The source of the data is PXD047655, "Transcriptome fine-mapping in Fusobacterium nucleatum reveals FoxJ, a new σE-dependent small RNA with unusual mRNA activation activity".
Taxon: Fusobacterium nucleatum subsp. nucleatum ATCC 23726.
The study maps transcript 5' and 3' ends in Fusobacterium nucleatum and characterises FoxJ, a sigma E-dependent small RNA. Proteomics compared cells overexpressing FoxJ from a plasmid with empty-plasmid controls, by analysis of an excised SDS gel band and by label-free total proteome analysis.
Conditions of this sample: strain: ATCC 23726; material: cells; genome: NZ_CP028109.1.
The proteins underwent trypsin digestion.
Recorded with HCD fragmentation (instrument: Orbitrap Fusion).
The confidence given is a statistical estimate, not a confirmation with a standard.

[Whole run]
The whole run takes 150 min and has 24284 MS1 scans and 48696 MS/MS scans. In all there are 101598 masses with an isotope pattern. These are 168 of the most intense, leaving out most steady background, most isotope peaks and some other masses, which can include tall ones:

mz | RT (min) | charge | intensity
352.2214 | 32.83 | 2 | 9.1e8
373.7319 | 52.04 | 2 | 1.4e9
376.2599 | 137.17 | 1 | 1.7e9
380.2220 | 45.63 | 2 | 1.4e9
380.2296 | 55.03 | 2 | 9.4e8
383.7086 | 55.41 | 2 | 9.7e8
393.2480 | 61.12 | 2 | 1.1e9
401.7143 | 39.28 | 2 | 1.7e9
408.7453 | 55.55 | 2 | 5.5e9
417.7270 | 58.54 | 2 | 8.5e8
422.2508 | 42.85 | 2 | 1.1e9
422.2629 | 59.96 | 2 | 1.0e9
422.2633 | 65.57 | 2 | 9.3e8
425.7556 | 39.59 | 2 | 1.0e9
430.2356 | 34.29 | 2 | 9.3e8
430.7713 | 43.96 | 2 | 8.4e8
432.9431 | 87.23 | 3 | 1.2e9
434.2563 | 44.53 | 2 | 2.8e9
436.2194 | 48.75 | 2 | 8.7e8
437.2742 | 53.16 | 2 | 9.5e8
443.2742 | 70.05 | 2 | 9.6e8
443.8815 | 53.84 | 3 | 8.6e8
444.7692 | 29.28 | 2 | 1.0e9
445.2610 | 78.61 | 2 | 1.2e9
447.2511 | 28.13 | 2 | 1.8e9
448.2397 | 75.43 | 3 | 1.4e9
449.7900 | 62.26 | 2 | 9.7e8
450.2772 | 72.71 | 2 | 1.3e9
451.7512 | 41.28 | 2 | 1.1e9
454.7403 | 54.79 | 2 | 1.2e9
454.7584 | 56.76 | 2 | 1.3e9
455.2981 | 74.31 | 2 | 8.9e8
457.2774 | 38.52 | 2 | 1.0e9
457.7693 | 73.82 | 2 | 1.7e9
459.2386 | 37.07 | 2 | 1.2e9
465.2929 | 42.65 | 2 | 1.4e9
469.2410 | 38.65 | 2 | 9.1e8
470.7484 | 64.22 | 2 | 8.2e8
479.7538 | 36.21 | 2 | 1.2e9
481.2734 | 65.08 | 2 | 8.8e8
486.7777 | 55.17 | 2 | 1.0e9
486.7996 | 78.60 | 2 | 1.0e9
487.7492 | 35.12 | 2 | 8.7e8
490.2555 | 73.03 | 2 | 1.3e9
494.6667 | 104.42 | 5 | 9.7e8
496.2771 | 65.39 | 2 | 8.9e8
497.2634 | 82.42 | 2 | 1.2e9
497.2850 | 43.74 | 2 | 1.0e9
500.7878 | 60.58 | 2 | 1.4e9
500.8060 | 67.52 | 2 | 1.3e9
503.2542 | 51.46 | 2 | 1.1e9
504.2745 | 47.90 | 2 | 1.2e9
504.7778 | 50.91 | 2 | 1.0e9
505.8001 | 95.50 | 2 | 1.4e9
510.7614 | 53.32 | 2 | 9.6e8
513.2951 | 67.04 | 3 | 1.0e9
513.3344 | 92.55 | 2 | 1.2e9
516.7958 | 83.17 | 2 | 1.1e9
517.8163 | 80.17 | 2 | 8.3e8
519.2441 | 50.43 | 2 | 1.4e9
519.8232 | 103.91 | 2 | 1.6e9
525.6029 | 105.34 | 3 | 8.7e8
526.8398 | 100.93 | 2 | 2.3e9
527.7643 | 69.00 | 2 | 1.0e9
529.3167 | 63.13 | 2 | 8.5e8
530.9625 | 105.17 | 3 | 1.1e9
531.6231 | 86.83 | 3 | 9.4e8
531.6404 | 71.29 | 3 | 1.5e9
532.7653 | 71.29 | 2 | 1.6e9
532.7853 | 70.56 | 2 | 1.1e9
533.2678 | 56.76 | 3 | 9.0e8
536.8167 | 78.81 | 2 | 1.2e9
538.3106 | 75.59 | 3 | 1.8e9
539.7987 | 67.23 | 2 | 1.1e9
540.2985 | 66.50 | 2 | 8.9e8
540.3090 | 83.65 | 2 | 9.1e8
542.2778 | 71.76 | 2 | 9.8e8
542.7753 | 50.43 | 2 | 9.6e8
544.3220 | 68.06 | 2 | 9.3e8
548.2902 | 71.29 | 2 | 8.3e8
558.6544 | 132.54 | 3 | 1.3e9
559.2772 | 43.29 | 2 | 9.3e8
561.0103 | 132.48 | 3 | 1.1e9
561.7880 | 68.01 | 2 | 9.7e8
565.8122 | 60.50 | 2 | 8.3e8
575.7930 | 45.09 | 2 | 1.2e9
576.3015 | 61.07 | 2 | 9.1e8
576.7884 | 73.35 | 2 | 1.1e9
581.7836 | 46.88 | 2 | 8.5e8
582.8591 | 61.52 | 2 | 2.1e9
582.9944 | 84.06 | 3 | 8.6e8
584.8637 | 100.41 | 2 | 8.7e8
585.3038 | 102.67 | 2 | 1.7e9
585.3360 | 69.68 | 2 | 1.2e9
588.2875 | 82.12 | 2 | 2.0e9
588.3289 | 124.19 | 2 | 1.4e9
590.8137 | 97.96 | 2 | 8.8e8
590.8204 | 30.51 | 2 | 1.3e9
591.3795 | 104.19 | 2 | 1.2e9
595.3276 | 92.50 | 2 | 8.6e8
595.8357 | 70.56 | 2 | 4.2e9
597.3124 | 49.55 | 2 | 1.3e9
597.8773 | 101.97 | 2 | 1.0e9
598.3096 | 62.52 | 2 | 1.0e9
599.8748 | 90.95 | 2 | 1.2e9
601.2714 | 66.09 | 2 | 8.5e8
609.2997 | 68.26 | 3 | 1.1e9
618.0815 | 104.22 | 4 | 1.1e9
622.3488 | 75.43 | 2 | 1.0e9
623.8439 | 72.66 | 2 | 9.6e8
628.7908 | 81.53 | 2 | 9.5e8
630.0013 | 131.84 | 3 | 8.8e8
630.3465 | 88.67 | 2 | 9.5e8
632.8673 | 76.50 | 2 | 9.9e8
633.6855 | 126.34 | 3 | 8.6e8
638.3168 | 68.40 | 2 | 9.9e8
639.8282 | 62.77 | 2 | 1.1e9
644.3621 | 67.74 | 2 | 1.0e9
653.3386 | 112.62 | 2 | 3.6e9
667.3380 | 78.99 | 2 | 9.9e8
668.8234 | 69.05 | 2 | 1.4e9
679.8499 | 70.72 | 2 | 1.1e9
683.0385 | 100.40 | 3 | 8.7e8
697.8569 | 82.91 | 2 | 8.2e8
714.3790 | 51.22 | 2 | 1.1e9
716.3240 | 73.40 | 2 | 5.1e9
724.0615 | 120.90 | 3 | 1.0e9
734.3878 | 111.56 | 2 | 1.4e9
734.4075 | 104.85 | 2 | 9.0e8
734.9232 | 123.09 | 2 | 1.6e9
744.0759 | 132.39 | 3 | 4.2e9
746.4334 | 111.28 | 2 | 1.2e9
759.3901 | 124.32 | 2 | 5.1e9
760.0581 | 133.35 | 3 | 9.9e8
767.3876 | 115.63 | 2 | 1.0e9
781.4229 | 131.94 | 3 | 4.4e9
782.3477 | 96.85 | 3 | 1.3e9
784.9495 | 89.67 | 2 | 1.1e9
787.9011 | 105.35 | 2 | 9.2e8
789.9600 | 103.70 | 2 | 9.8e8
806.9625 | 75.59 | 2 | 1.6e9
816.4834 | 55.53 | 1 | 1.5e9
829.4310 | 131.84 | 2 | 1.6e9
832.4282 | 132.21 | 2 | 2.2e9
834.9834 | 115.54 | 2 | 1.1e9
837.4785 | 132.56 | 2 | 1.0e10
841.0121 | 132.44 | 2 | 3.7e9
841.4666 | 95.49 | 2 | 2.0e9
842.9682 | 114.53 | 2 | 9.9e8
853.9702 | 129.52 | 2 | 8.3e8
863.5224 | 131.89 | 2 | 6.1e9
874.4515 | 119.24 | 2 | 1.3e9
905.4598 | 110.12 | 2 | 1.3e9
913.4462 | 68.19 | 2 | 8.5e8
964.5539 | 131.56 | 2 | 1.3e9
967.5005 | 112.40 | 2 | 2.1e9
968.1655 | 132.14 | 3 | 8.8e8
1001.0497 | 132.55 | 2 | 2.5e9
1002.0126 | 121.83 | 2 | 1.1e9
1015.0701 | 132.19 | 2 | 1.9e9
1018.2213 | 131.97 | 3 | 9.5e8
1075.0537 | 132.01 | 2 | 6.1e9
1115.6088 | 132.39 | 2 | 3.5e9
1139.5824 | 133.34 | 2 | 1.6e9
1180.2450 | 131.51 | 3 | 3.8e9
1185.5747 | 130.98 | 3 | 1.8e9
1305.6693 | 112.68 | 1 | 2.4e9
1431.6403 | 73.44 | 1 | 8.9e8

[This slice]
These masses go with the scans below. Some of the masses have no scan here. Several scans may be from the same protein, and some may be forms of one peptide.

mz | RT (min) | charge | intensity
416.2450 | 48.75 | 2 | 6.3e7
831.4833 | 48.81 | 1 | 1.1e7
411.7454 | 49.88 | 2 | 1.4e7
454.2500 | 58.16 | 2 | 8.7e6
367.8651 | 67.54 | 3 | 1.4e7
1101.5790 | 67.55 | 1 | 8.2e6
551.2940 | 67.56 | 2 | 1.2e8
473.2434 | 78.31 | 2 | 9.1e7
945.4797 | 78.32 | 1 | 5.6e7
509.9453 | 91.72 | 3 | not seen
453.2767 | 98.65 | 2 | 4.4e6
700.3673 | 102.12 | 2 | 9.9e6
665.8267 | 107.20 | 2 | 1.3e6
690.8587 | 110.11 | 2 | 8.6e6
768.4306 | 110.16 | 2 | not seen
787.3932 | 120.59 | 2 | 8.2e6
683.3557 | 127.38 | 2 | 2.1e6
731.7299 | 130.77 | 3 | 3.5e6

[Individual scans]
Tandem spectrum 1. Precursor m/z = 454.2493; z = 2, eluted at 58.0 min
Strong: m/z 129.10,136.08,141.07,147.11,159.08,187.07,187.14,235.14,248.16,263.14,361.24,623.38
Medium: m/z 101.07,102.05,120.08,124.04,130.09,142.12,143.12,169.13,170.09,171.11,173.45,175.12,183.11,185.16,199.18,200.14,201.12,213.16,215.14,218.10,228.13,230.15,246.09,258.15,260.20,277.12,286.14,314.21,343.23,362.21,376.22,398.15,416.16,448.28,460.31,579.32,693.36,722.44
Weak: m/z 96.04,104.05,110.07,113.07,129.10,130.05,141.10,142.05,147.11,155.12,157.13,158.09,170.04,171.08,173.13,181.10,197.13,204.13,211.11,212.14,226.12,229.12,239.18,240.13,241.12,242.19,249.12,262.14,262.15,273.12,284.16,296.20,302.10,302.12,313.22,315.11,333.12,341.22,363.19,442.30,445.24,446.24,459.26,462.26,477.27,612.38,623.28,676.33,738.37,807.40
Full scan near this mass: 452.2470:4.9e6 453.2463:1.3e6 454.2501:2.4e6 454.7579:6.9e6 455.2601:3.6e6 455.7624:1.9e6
Ions assigned:
  147.11 y_1
  260.20 y_2
  361.24 y_3
  448.28 y_4
  579.32 y_5
  693.36 y_6
  215.14 b_2
  129.10 y_1-18
  130.09 y_1-17
  242.19 y_2-18
  343.23 y_3-18
  676.33 y_6-17
  197.13 b_2-18
  187.14 a_2
  445.24 prec-18^2+
  315.11 int NMS-18
  333.12 int NMS
  104.05 immonium M
Top hit: TLNMSTLK
Confidence in the match: 0.98
From: AAA-ATPase-like domain-containing protein (HMPREF0397_1923, D5RFD8)
Likely co-fragmented peptide: GEVYVLTK/2 at m/z 454.76, with b_2 187.07, y_2 248.16, b_3 286.14, y_4 460.31, y_5 623.38, y_6 722.44

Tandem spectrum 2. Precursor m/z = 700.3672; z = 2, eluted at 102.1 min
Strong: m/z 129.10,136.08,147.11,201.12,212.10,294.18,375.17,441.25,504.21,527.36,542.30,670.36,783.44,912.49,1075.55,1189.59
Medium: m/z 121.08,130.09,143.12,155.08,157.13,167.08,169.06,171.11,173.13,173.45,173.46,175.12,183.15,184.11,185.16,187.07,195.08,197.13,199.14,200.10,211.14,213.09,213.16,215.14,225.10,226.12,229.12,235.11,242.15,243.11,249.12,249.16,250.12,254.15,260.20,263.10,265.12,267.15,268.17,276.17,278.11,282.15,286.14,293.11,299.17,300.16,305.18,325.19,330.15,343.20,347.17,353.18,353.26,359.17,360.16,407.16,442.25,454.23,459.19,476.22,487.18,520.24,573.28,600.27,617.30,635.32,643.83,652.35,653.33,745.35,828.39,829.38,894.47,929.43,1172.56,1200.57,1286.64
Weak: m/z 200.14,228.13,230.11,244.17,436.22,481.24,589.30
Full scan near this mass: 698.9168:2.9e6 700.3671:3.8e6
Ions assigned:
  147.11 y_1
  294.18 y_2
  441.25 y_3
  542.30 y_4
  670.36 y_5
  783.44 y_6
  912.49 y_7
  1075.55 y_8
  1189.59 y_9
  1286.64 y_10
  643.83 y_10^2+
  211.14 b_2
  325.19 b_3
  617.30 b_5
  129.10 y_1-18
  130.09 y_1-17
  276.17 y_2-18
  652.35 y_5-18
  653.33 y_5-17
  894.47 y_7-18
  1172.56 y_9-17
  635.32 y_10-17^2+
  600.27 b_5-17
  183.15 a_2
  589.30 a_5
  184.11 int PN-28
  212.10 int PN
  230.11 int QT
  242.15 int IQ
  249.12 int TF
  250.12 int NY-28
  265.12 int YE-28
  278.11 int NY
  293.11 int YE
  343.20 int IQT
  375.17 int PNY
  407.16 int NYE
  504.21 int PNYE
  520.24 int NYEI
  745.35 int PNYEIQ
  136.08 immonium Y
Top hit: IPNYEIQTFFK
Confidence in the match: 0.99
From: AAA-ATPase-like domain-containing protein (HMPREF0397_1923, D5RFD8)

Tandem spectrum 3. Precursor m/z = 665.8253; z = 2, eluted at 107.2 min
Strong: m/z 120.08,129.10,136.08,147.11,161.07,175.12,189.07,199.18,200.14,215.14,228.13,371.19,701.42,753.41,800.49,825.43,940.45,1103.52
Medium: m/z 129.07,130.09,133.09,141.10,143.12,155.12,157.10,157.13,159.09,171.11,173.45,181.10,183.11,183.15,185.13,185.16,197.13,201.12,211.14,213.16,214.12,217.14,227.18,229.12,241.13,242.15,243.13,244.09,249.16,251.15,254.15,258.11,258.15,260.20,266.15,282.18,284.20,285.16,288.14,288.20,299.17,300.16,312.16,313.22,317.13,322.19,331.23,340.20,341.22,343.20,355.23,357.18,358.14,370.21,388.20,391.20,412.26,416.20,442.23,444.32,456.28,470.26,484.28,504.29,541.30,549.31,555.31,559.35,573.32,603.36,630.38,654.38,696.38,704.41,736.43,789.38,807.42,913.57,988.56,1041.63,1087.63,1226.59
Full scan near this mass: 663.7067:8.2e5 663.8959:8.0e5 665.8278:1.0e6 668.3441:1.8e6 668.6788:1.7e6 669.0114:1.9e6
Ions assigned:
  175.12 y_1
  288.20 y_2
  549.31 y_4
  696.38 y_5
  825.43 y_6
  940.45 y_7
  1103.52 y_8
  228.13 b_2
  391.20 b_3
  807.42 y_6-18
  200.14 a_2
  120.08 immonium F
  136.08 immonium Y
Top hit: NLYDEFNFIR
Confidence in the match: 0.99
From: AAA-ATPase-like domain-containing protein (HMPREF0397_1923, D5RFD8)

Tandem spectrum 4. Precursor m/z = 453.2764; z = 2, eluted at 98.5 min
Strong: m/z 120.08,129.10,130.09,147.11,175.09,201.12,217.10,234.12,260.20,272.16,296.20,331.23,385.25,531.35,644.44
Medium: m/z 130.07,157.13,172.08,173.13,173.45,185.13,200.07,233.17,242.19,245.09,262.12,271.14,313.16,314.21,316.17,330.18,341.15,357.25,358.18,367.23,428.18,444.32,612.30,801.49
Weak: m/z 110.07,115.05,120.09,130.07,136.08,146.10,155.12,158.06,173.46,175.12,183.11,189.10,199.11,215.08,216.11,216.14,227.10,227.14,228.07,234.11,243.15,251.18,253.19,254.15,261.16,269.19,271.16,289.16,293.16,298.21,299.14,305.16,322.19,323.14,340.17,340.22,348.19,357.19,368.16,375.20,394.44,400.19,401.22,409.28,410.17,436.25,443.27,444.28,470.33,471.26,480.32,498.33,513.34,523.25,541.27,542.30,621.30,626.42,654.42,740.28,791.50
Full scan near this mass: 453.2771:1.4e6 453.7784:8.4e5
Ions assigned:
  147.11 y_1
  260.20 y_2
  331.23 y_3
  444.32 y_4
  531.35 y_5
  644.44 y_6
  791.50 y_7
  262.12 b_2
  375.20 b_3
  129.10 y_1-18
  130.09 y_1-17
  242.19 y_2-18
  314.21 y_3-17
  513.34 y_5-18
  626.42 y_6-18
  245.09 b_2-17
  357.19 b_3-18
  358.18 b_3-17
  234.12 a_2
  157.13 int LA-28
  173.13 int LS-28
  183.11 int LS-18
  185.13 int LA
  201.12 int LS
  233.17 int FL-28
  254.15 int SLA-18
  261.16 int FL
  272.16 int SLA
  298.21 int LAL
  330.18 int FLS-18
  348.19 int FLS
  385.25 int LSLA
  120.08 immonium F
Top hit: NFLSLALK
Confidence in the match: 0.99
From: AAA-ATPase-like domain-containing protein (HMPREF0397_1923, D5RFD8)

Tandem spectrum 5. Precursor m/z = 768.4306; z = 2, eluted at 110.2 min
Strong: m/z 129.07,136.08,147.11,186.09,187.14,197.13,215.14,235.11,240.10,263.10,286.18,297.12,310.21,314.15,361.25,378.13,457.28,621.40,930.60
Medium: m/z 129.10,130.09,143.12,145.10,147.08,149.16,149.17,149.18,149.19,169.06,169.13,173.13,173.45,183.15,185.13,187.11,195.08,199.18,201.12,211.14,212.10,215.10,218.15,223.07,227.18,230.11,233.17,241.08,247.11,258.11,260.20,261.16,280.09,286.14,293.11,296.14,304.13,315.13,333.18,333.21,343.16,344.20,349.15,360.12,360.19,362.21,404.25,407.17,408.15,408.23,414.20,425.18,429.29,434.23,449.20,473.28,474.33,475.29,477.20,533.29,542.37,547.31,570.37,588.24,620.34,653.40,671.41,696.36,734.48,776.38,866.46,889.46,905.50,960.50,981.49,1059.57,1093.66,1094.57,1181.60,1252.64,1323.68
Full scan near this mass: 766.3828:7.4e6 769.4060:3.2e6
Ions assigned:
  147.11 y_1
  260.20 y_2
  361.25 y_3
  474.33 y_4
  621.40 y_5
  734.48 y_6
  930.60 y_8
  1093.66 y_9
  258.11 b_2
  315.13 b_3
  129.10 y_1-18
  130.09 y_1-17
  240.10 b_2-18
  241.08 b_2-17
  297.12 b_3-18
  425.18 b_4-18
  588.24 b_5-18
  230.11 a_2
  310.21 int PVI
  314.15 int QGQ
  344.20 int FIT-18
  349.15 int GQY
  360.19 int YPV
  362.21 int FIT
  457.28 int PVIF
  473.28 int YPVI
  475.29 int IFIT
  570.37 int PVIFI
  671.41 int PVIFIT
  136.08 immonium Y
Top hit: EQGQYPVIFITLK
Confidence in the match: 0.99
From: AAA-ATPase-like domain-containing protein (HMPREF0397_1923, D5RFD8)

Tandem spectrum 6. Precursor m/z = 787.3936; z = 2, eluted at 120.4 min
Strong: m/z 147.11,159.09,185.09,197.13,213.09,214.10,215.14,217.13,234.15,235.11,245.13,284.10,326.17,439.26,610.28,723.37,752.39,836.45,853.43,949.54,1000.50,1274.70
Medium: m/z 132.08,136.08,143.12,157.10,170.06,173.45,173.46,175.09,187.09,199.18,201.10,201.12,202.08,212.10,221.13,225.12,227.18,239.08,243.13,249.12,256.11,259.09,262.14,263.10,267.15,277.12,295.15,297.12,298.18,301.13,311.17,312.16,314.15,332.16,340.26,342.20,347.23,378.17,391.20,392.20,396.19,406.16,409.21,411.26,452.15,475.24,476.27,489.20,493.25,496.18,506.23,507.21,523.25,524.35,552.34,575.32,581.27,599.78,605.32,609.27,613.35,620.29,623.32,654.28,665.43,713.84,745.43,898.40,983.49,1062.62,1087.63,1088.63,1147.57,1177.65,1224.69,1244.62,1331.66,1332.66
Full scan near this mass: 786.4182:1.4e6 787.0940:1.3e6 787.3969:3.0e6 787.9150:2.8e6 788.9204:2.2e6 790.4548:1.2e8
Ions assigned:
  147.11 y_1
  234.15 y_2
  347.23 y_3
  476.27 y_4
  605.32 y_5
  752.39 y_6
  853.43 y_7
  1000.50 y_8
  1147.57 y_9
  1244.62 y_10
  1331.66 y_11
  243.13 b_2
  225.12 b_2-18
  312.16 b_3-18
  409.21 b_4-18
  215.14 a_2
  298.18 int ISP
  314.15 int SPF-18
  332.16 int SPF
  378.17 int TFE
  392.20 int PFF
  396.19 int FFT
  406.16 int FEE
  493.25 int PFFT
  507.21 int TFEE
  1332.66 y_11 isotope
Top hit: EISPFFTFEELSK
Confidence in the match: 0.99
From: AAA-ATPase-like domain-containing protein (HMPREF0397_1923, D5RFD8)
Likely co-fragmented peptide: WNPDIIILSNFDK/2 at m/z 787.92, with y_2 262.14, b_2 301.13, y_4 523.25, y_5 610.28, y_6 723.37, y_7 836.45, y_8 949.54, y_9 1062.62, y_10 1177.65, y_11 1274.70

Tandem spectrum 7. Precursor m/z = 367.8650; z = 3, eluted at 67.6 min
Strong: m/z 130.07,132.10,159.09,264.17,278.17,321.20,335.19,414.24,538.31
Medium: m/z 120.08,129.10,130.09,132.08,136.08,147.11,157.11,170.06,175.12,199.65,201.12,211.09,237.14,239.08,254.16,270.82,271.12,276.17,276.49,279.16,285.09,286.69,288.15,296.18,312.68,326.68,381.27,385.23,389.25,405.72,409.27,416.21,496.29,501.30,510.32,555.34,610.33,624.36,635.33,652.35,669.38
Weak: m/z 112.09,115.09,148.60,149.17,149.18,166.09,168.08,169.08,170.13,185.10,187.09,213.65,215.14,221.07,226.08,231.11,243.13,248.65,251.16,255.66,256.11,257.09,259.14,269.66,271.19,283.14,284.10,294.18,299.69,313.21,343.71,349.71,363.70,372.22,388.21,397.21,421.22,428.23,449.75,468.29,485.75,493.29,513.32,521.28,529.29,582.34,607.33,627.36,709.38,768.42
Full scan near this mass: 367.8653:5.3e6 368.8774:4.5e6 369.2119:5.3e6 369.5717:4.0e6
Ions assigned:
  132.10 y_1
  313.21 b_2
  157.11 b_2^2+
  213.65 b_3^2+
  555.34 b_4
  278.17 b_4^2+
  669.38 b_5
  335.19 b_5^2+
  428.23 b_6^2+
  485.75 b_7^2+
  296.18 b_2-17
  148.60 b_2-17^2+
  409.27 b_3-17
  538.31 b_4-17
  269.66 b_4-17^2+
  652.35 b_5-17
  326.68 b_5-17^2+
  112.09 immonium R-17
  159.09 immonium W
Top hit: RRLENWDI
Confidence in the match: 0.99
From: Putative enoyl-[acyl-carrier-protein] reductase II (fabI, D5RC53)

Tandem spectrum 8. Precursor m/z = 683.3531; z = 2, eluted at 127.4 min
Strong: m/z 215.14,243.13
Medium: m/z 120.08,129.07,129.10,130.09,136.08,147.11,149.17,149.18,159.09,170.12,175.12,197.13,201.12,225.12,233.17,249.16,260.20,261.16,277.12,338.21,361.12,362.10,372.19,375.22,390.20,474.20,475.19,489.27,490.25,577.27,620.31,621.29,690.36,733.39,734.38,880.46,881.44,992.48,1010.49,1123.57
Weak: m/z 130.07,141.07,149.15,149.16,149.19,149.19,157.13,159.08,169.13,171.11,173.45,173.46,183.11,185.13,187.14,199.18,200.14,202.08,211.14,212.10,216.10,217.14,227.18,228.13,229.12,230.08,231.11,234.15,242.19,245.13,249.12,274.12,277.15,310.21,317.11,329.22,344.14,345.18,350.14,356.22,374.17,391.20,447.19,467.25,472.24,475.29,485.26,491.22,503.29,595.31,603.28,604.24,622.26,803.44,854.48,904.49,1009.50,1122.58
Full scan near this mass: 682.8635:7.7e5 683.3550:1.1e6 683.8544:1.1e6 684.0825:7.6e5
Ions assigned:
  147.11 y_1
  260.20 y_2
  375.22 y_3
  490.25 y_4
  621.29 y_5
  734.38 y_6
  881.44 y_7
  1010.49 y_8
  1123.57 y_9
  243.13 b_2
  356.22 b_3
  485.26 b_4
  129.10 y_1-18
  130.09 y_1-17
  242.19 y_2-18
  472.24 y_4-18
  603.28 y_5-18
  992.48 y_8-18
  225.12 b_2-18
  338.21 b_3-18
  467.25 b_4-18
  215.14 a_2
  199.18 int IL-28
  201.12 int DL-28
  217.14 int LM-28
  227.18 int IL
  229.12 int DL
  233.17 int FL-28
  245.13 int LM
  249.12 int EF-28
  261.16 int FL
  277.12 int EF
  344.14 int N(deam)DL
  362.10 int MN(deam)D
  372.19 int LEF-18
  390.20 int LEF
  475.19 int LMN(deam)D
  503.29 int ILEF
  120.08 immonium F
Top hit: EILEFLMN(deam)DLK
Confidence in the match: 0.95
From: Putative enoyl-[acyl-carrier-protein] reductase II (fabI, D5RC53)

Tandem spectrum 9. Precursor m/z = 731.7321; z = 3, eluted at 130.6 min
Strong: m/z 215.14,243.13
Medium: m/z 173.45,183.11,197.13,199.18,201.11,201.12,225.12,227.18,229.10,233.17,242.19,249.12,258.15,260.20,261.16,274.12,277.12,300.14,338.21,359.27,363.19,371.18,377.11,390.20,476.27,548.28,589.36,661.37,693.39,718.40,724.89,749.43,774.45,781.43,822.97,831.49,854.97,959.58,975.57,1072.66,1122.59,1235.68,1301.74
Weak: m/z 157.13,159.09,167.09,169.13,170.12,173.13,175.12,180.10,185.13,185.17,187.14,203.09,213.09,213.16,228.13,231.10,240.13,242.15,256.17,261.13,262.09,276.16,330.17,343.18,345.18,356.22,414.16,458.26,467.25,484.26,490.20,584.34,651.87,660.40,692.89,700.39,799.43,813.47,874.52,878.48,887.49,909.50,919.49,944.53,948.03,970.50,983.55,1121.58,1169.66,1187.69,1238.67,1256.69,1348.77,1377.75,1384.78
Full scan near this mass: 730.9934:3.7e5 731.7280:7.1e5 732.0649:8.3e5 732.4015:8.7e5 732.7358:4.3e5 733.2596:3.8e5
Against scan 8, the neutral mass is about 827.48 Da heavier. Shared peaks include that scan's b_2, b_3 and y_2.
Ions assigned:
  260.20 y_2
  359.27 y_3
  589.36 y_5
  718.40 y_6
  831.49 y_7
  959.58 y_8
  1072.66 y_9
  1187.69 y_10
  1301.74 y_11
  724.89 y_12^2+
  781.43 y_13^2+
  854.97 y_14^2+
  919.49 y_15^2+
  243.13 b_2
  356.22 b_3
  242.19 y_2-18
  700.39 y_6-18
  813.47 y_7-18
  1384.78 y_12-64
  692.89 y_12-64^2+
  749.43 y_13-64^2+
  822.97 y_14-64^2+
  887.49 y_15-64^2+
  225.12 b_2-18
  338.21 b_3-18
  467.25 b_4-18
  215.14 a_2
  185.17 int VL-28
  199.18 int IL-28
  213.09 int ET-18
  213.16 int VL
  227.18 int IL
  231.10 int ET
  233.17 int FL-28
  249.12 int EF-28
  261.13 int LM(ox)
  261.16 int FL
  262.09 int M(ox)N
  277.12 int EF
  330.17 int TEV
  377.11 int M(ox)ND
  390.20 int LEF
  490.20 int LM(ox)ND
  693.39 y_12-64^2+ isotope
Top hit: EILEFLM(ox)NDLKLETEVLK
Confidence in the match: 0.99
From: Putative enoyl-[acyl-carrier-protein] reductase II (fabI, D5RC53)

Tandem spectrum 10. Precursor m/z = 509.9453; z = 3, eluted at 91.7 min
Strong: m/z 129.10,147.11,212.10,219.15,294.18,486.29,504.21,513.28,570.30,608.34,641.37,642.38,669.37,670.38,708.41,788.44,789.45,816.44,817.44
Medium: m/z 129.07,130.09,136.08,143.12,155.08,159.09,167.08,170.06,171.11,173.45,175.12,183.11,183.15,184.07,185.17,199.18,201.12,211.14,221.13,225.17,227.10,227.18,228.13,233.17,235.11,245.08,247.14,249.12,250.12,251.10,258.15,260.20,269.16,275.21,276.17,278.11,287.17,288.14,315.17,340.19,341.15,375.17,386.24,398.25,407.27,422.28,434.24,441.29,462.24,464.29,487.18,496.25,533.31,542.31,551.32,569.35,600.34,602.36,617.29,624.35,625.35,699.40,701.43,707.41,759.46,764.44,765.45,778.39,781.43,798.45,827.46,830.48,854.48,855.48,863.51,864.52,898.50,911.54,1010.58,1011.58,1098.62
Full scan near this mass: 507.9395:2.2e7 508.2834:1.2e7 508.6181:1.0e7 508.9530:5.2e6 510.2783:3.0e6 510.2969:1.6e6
Against scan 2, the neutral mass is about 128.09 Da heavier. Shared peaks include scan 2's b_2, b_5 and y_1. Moved by the same mass: scan 2's y_2 to 422.28 (y_3 here), y_3 to 569.35 (y_4 here), y_5 to 798.45 (y_6 here), y_6 to 911.54 (y_7 here).
Ions assigned:
  147.11 y_1
  275.21 y_2
  422.28 y_3
  569.35 y_4
  798.45 y_6
  911.54 y_7
  211.14 b_2
  617.29 b_5
  129.10 y_1-18
  130.09 y_1-17
  781.43 y_6-17
  183.15 a_2
  136.08 immonium Y
Top hit: IPNYEIQTFFKK
Confidence in the match: 0.90
From: AAA-ATPase-like domain-containing protein (HMPREF0397_1923, D5RFD8)

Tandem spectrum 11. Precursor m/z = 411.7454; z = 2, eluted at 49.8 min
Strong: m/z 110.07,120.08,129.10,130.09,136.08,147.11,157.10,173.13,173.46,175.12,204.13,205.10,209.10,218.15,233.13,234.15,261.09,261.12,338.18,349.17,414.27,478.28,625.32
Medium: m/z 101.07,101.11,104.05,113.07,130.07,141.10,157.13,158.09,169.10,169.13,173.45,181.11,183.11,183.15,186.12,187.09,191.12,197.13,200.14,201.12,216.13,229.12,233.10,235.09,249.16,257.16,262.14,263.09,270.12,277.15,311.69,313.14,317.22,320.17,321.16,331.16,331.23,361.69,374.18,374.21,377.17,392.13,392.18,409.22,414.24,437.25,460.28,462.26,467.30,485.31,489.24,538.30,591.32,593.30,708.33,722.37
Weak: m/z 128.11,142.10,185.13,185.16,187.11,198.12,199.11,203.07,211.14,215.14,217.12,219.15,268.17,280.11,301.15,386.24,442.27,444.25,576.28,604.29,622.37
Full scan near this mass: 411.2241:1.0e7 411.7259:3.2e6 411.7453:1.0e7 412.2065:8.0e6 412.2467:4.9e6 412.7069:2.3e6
Ions assigned: no assignments
Top hit: unknown

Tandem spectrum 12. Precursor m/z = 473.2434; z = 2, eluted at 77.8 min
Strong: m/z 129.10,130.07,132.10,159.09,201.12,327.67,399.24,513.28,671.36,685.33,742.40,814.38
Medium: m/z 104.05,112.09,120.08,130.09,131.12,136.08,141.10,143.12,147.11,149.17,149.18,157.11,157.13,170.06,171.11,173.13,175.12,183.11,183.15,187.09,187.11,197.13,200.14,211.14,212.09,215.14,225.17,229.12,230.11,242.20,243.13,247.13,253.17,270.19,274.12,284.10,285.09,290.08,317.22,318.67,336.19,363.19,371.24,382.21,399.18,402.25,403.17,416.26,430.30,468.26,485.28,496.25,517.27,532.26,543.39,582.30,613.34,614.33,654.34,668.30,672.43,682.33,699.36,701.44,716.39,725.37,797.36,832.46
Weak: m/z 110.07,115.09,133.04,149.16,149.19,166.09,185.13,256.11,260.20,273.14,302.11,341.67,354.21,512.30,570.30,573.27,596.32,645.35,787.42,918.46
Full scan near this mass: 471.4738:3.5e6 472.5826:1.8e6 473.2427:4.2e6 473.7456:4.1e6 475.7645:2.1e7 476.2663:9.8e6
Against scan 7, this peptide measures about 156.10 Da lighter. The peaks in common include that scan's y_1. Shifted by that mass: scan 7's b_4 to 399.24 (b_3 here), b_5 to 513.28 (b_4 here).
Ions assigned:
  132.10 y_1
  247.13 y_2
  270.19 b_2
  399.24 b_3
  513.28 b_4
  699.36 b_5
  814.38 b_6
  229.12 y_2-18
  253.17 b_2-17
  382.21 b_3-17
  496.25 b_4-17
  682.33 b_5-17
  341.67 b_5-17^2+
  797.36 b_6-17
  399.18 b_6-17^2+
  242.20 a_2
  371.24 a_3
  485.28 a_4
  671.36 a_5
  112.09 immonium R-17
  159.09 immonium W
Top hit: RLENWDI
Confidence in the match: 0.99
From: Putative enoyl-[acyl-carrier-protein] reductase II (fabI, D5RC53)

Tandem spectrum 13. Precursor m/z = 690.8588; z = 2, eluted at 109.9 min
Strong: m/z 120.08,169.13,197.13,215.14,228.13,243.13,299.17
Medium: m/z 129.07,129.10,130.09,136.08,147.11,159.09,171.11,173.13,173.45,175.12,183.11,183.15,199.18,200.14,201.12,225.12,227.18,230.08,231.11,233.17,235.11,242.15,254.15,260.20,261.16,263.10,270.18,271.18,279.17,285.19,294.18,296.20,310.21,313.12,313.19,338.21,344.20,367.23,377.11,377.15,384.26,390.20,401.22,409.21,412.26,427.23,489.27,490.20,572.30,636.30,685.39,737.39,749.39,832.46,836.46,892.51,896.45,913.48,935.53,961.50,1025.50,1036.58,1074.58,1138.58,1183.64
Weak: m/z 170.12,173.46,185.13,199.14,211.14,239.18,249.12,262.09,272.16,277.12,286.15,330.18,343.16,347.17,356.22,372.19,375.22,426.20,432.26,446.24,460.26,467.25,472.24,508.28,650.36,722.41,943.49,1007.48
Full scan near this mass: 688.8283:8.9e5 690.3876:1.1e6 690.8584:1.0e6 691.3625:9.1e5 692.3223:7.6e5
Against scan 9, this peptide measures about 812.47 Da lighter. Shared peaks include scan 9's b_2, b_3 and y_2. Moved by the same mass: that scan's y_8 to 147.11 (y_1 here), y_10 to 375.22 (y_3 here), y_11 to 489.27 (y_4 here).
Ions assigned:
  147.11 y_1
  260.20 y_2
  375.22 y_3
  489.27 y_4
  636.30 y_5
  749.39 y_6
  896.45 y_7
  1025.50 y_8
  1138.58 y_9
  243.13 b_2
  356.22 b_3
  129.10 y_1-18
  130.09 y_1-17
  472.24 y_4-17
  572.30 y_5-64
  685.39 y_6-64
  832.46 y_7-64
  961.50 y_8-64
  1007.48 y_8-18
  1074.58 y_9-64
  225.12 b_2-18
  338.21 b_3-18
  467.25 b_4-18
  215.14 a_2
  343.16 int NDL
  372.19 int LEF-18
  377.11 int M(ox)ND
  390.20 int LEF
  490.20 int LM(ox)ND
  120.08 immonium F
Top hit: EILEFLM(ox)NDLK
Confidence in the match: 0.99
From: Putative enoyl-[acyl-carrier-protein] reductase II (fabI, D5RC53)

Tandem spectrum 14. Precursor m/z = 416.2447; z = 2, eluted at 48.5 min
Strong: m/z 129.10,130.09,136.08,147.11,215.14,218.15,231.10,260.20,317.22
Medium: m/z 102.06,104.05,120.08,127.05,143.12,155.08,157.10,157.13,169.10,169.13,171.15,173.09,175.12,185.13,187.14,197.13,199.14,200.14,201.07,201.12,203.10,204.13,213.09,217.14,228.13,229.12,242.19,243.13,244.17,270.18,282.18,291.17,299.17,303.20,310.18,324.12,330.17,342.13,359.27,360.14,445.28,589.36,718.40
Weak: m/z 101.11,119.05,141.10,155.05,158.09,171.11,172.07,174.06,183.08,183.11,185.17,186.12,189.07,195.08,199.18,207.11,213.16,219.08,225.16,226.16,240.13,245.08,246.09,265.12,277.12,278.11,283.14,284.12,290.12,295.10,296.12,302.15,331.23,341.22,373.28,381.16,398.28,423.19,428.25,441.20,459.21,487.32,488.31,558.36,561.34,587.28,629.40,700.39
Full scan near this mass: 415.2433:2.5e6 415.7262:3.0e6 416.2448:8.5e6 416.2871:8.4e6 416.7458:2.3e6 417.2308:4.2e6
Against scan 9, this peptide measures about 1361.70 Da lighter. Shared peaks include scan 9's y_2, y_3, y_5 and y_6.
Ions assigned:
  147.11 y_1
  260.20 y_2
  359.27 y_3
  488.31 y_4
  589.36 y_5
  718.40 y_6
  243.13 b_2
  129.10 y_1-18
  130.09 y_1-17
  242.19 y_2-18
  700.39 y_6-18
  215.14 a_2
  330.17 int TEV
  342.13 int ETE-18
  360.14 int ETE
  459.21 int ETEV
  101.11 immonium K
  102.06 immonium E
Top hit: LETEVLK
Confidence in the match: 0.99
From: Putative enoyl-[acyl-carrier-protein] reductase II (fabI, D5RC53)

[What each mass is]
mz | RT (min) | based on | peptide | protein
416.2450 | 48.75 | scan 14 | LETEVLK | fabI
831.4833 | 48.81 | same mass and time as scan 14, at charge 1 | LETEVLK | fabI
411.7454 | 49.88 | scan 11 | no label | -
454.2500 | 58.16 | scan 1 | TLNMSTLK | AAA-ATPase-like domain-containing protein (D5RFD8)
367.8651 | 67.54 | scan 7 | RRLENWDI | fabI
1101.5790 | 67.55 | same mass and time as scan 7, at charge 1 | RRLENWDI | fabI
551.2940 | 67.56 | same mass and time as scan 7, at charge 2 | RRLENWDI | fabI
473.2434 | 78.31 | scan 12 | RLENWDI | fabI
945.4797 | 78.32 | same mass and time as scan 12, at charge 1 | RLENWDI | fabI
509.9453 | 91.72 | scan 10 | IPNYEIQTFFKK | AAA-ATPase-like domain-containing protein (D5RFD8)
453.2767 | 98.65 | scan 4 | NFLSLALK | AAA-ATPase-like domain-containing protein (D5RFD8)
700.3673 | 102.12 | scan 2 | IPNYEIQTFFK | AAA-ATPase-like domain-containing protein (D5RFD8)
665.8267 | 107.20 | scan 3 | NLYDEFNFIR | AAA-ATPase-like domain-containing protein (D5RFD8)
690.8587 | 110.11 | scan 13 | EILEFLM(ox)NDLK | fabI
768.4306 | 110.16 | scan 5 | EQGQYPVIFITLK | AAA-ATPase-like domain-containing protein (D5RFD8)
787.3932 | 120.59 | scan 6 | EISPFFTFEELSK | AAA-ATPase-like domain-containing protein (D5RFD8)
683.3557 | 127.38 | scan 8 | EILEFLMN(deam)DLK | fabI
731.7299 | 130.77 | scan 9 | EILEFLM(ox)NDLKLETEVLK | fabI

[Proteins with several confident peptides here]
- Scans 1, 2, 3, 4, 5, 6 and 10: 7 peptides of AAA-ATPase-like domain-containing protein (HMPREF0397_1923, D5RFD8). These scans cover residues 78-85, 113-125, 145-154, 225-232, 366-378 and 407-418 of its 571 residues.
- Scans 7, 8, 9, 12, 13 and 14: 5 peptides of Putative enoyl-[acyl-carrier-protein] reductase II (fabI, D5RC53). These scans cover residues 293-318 of its 318 residues.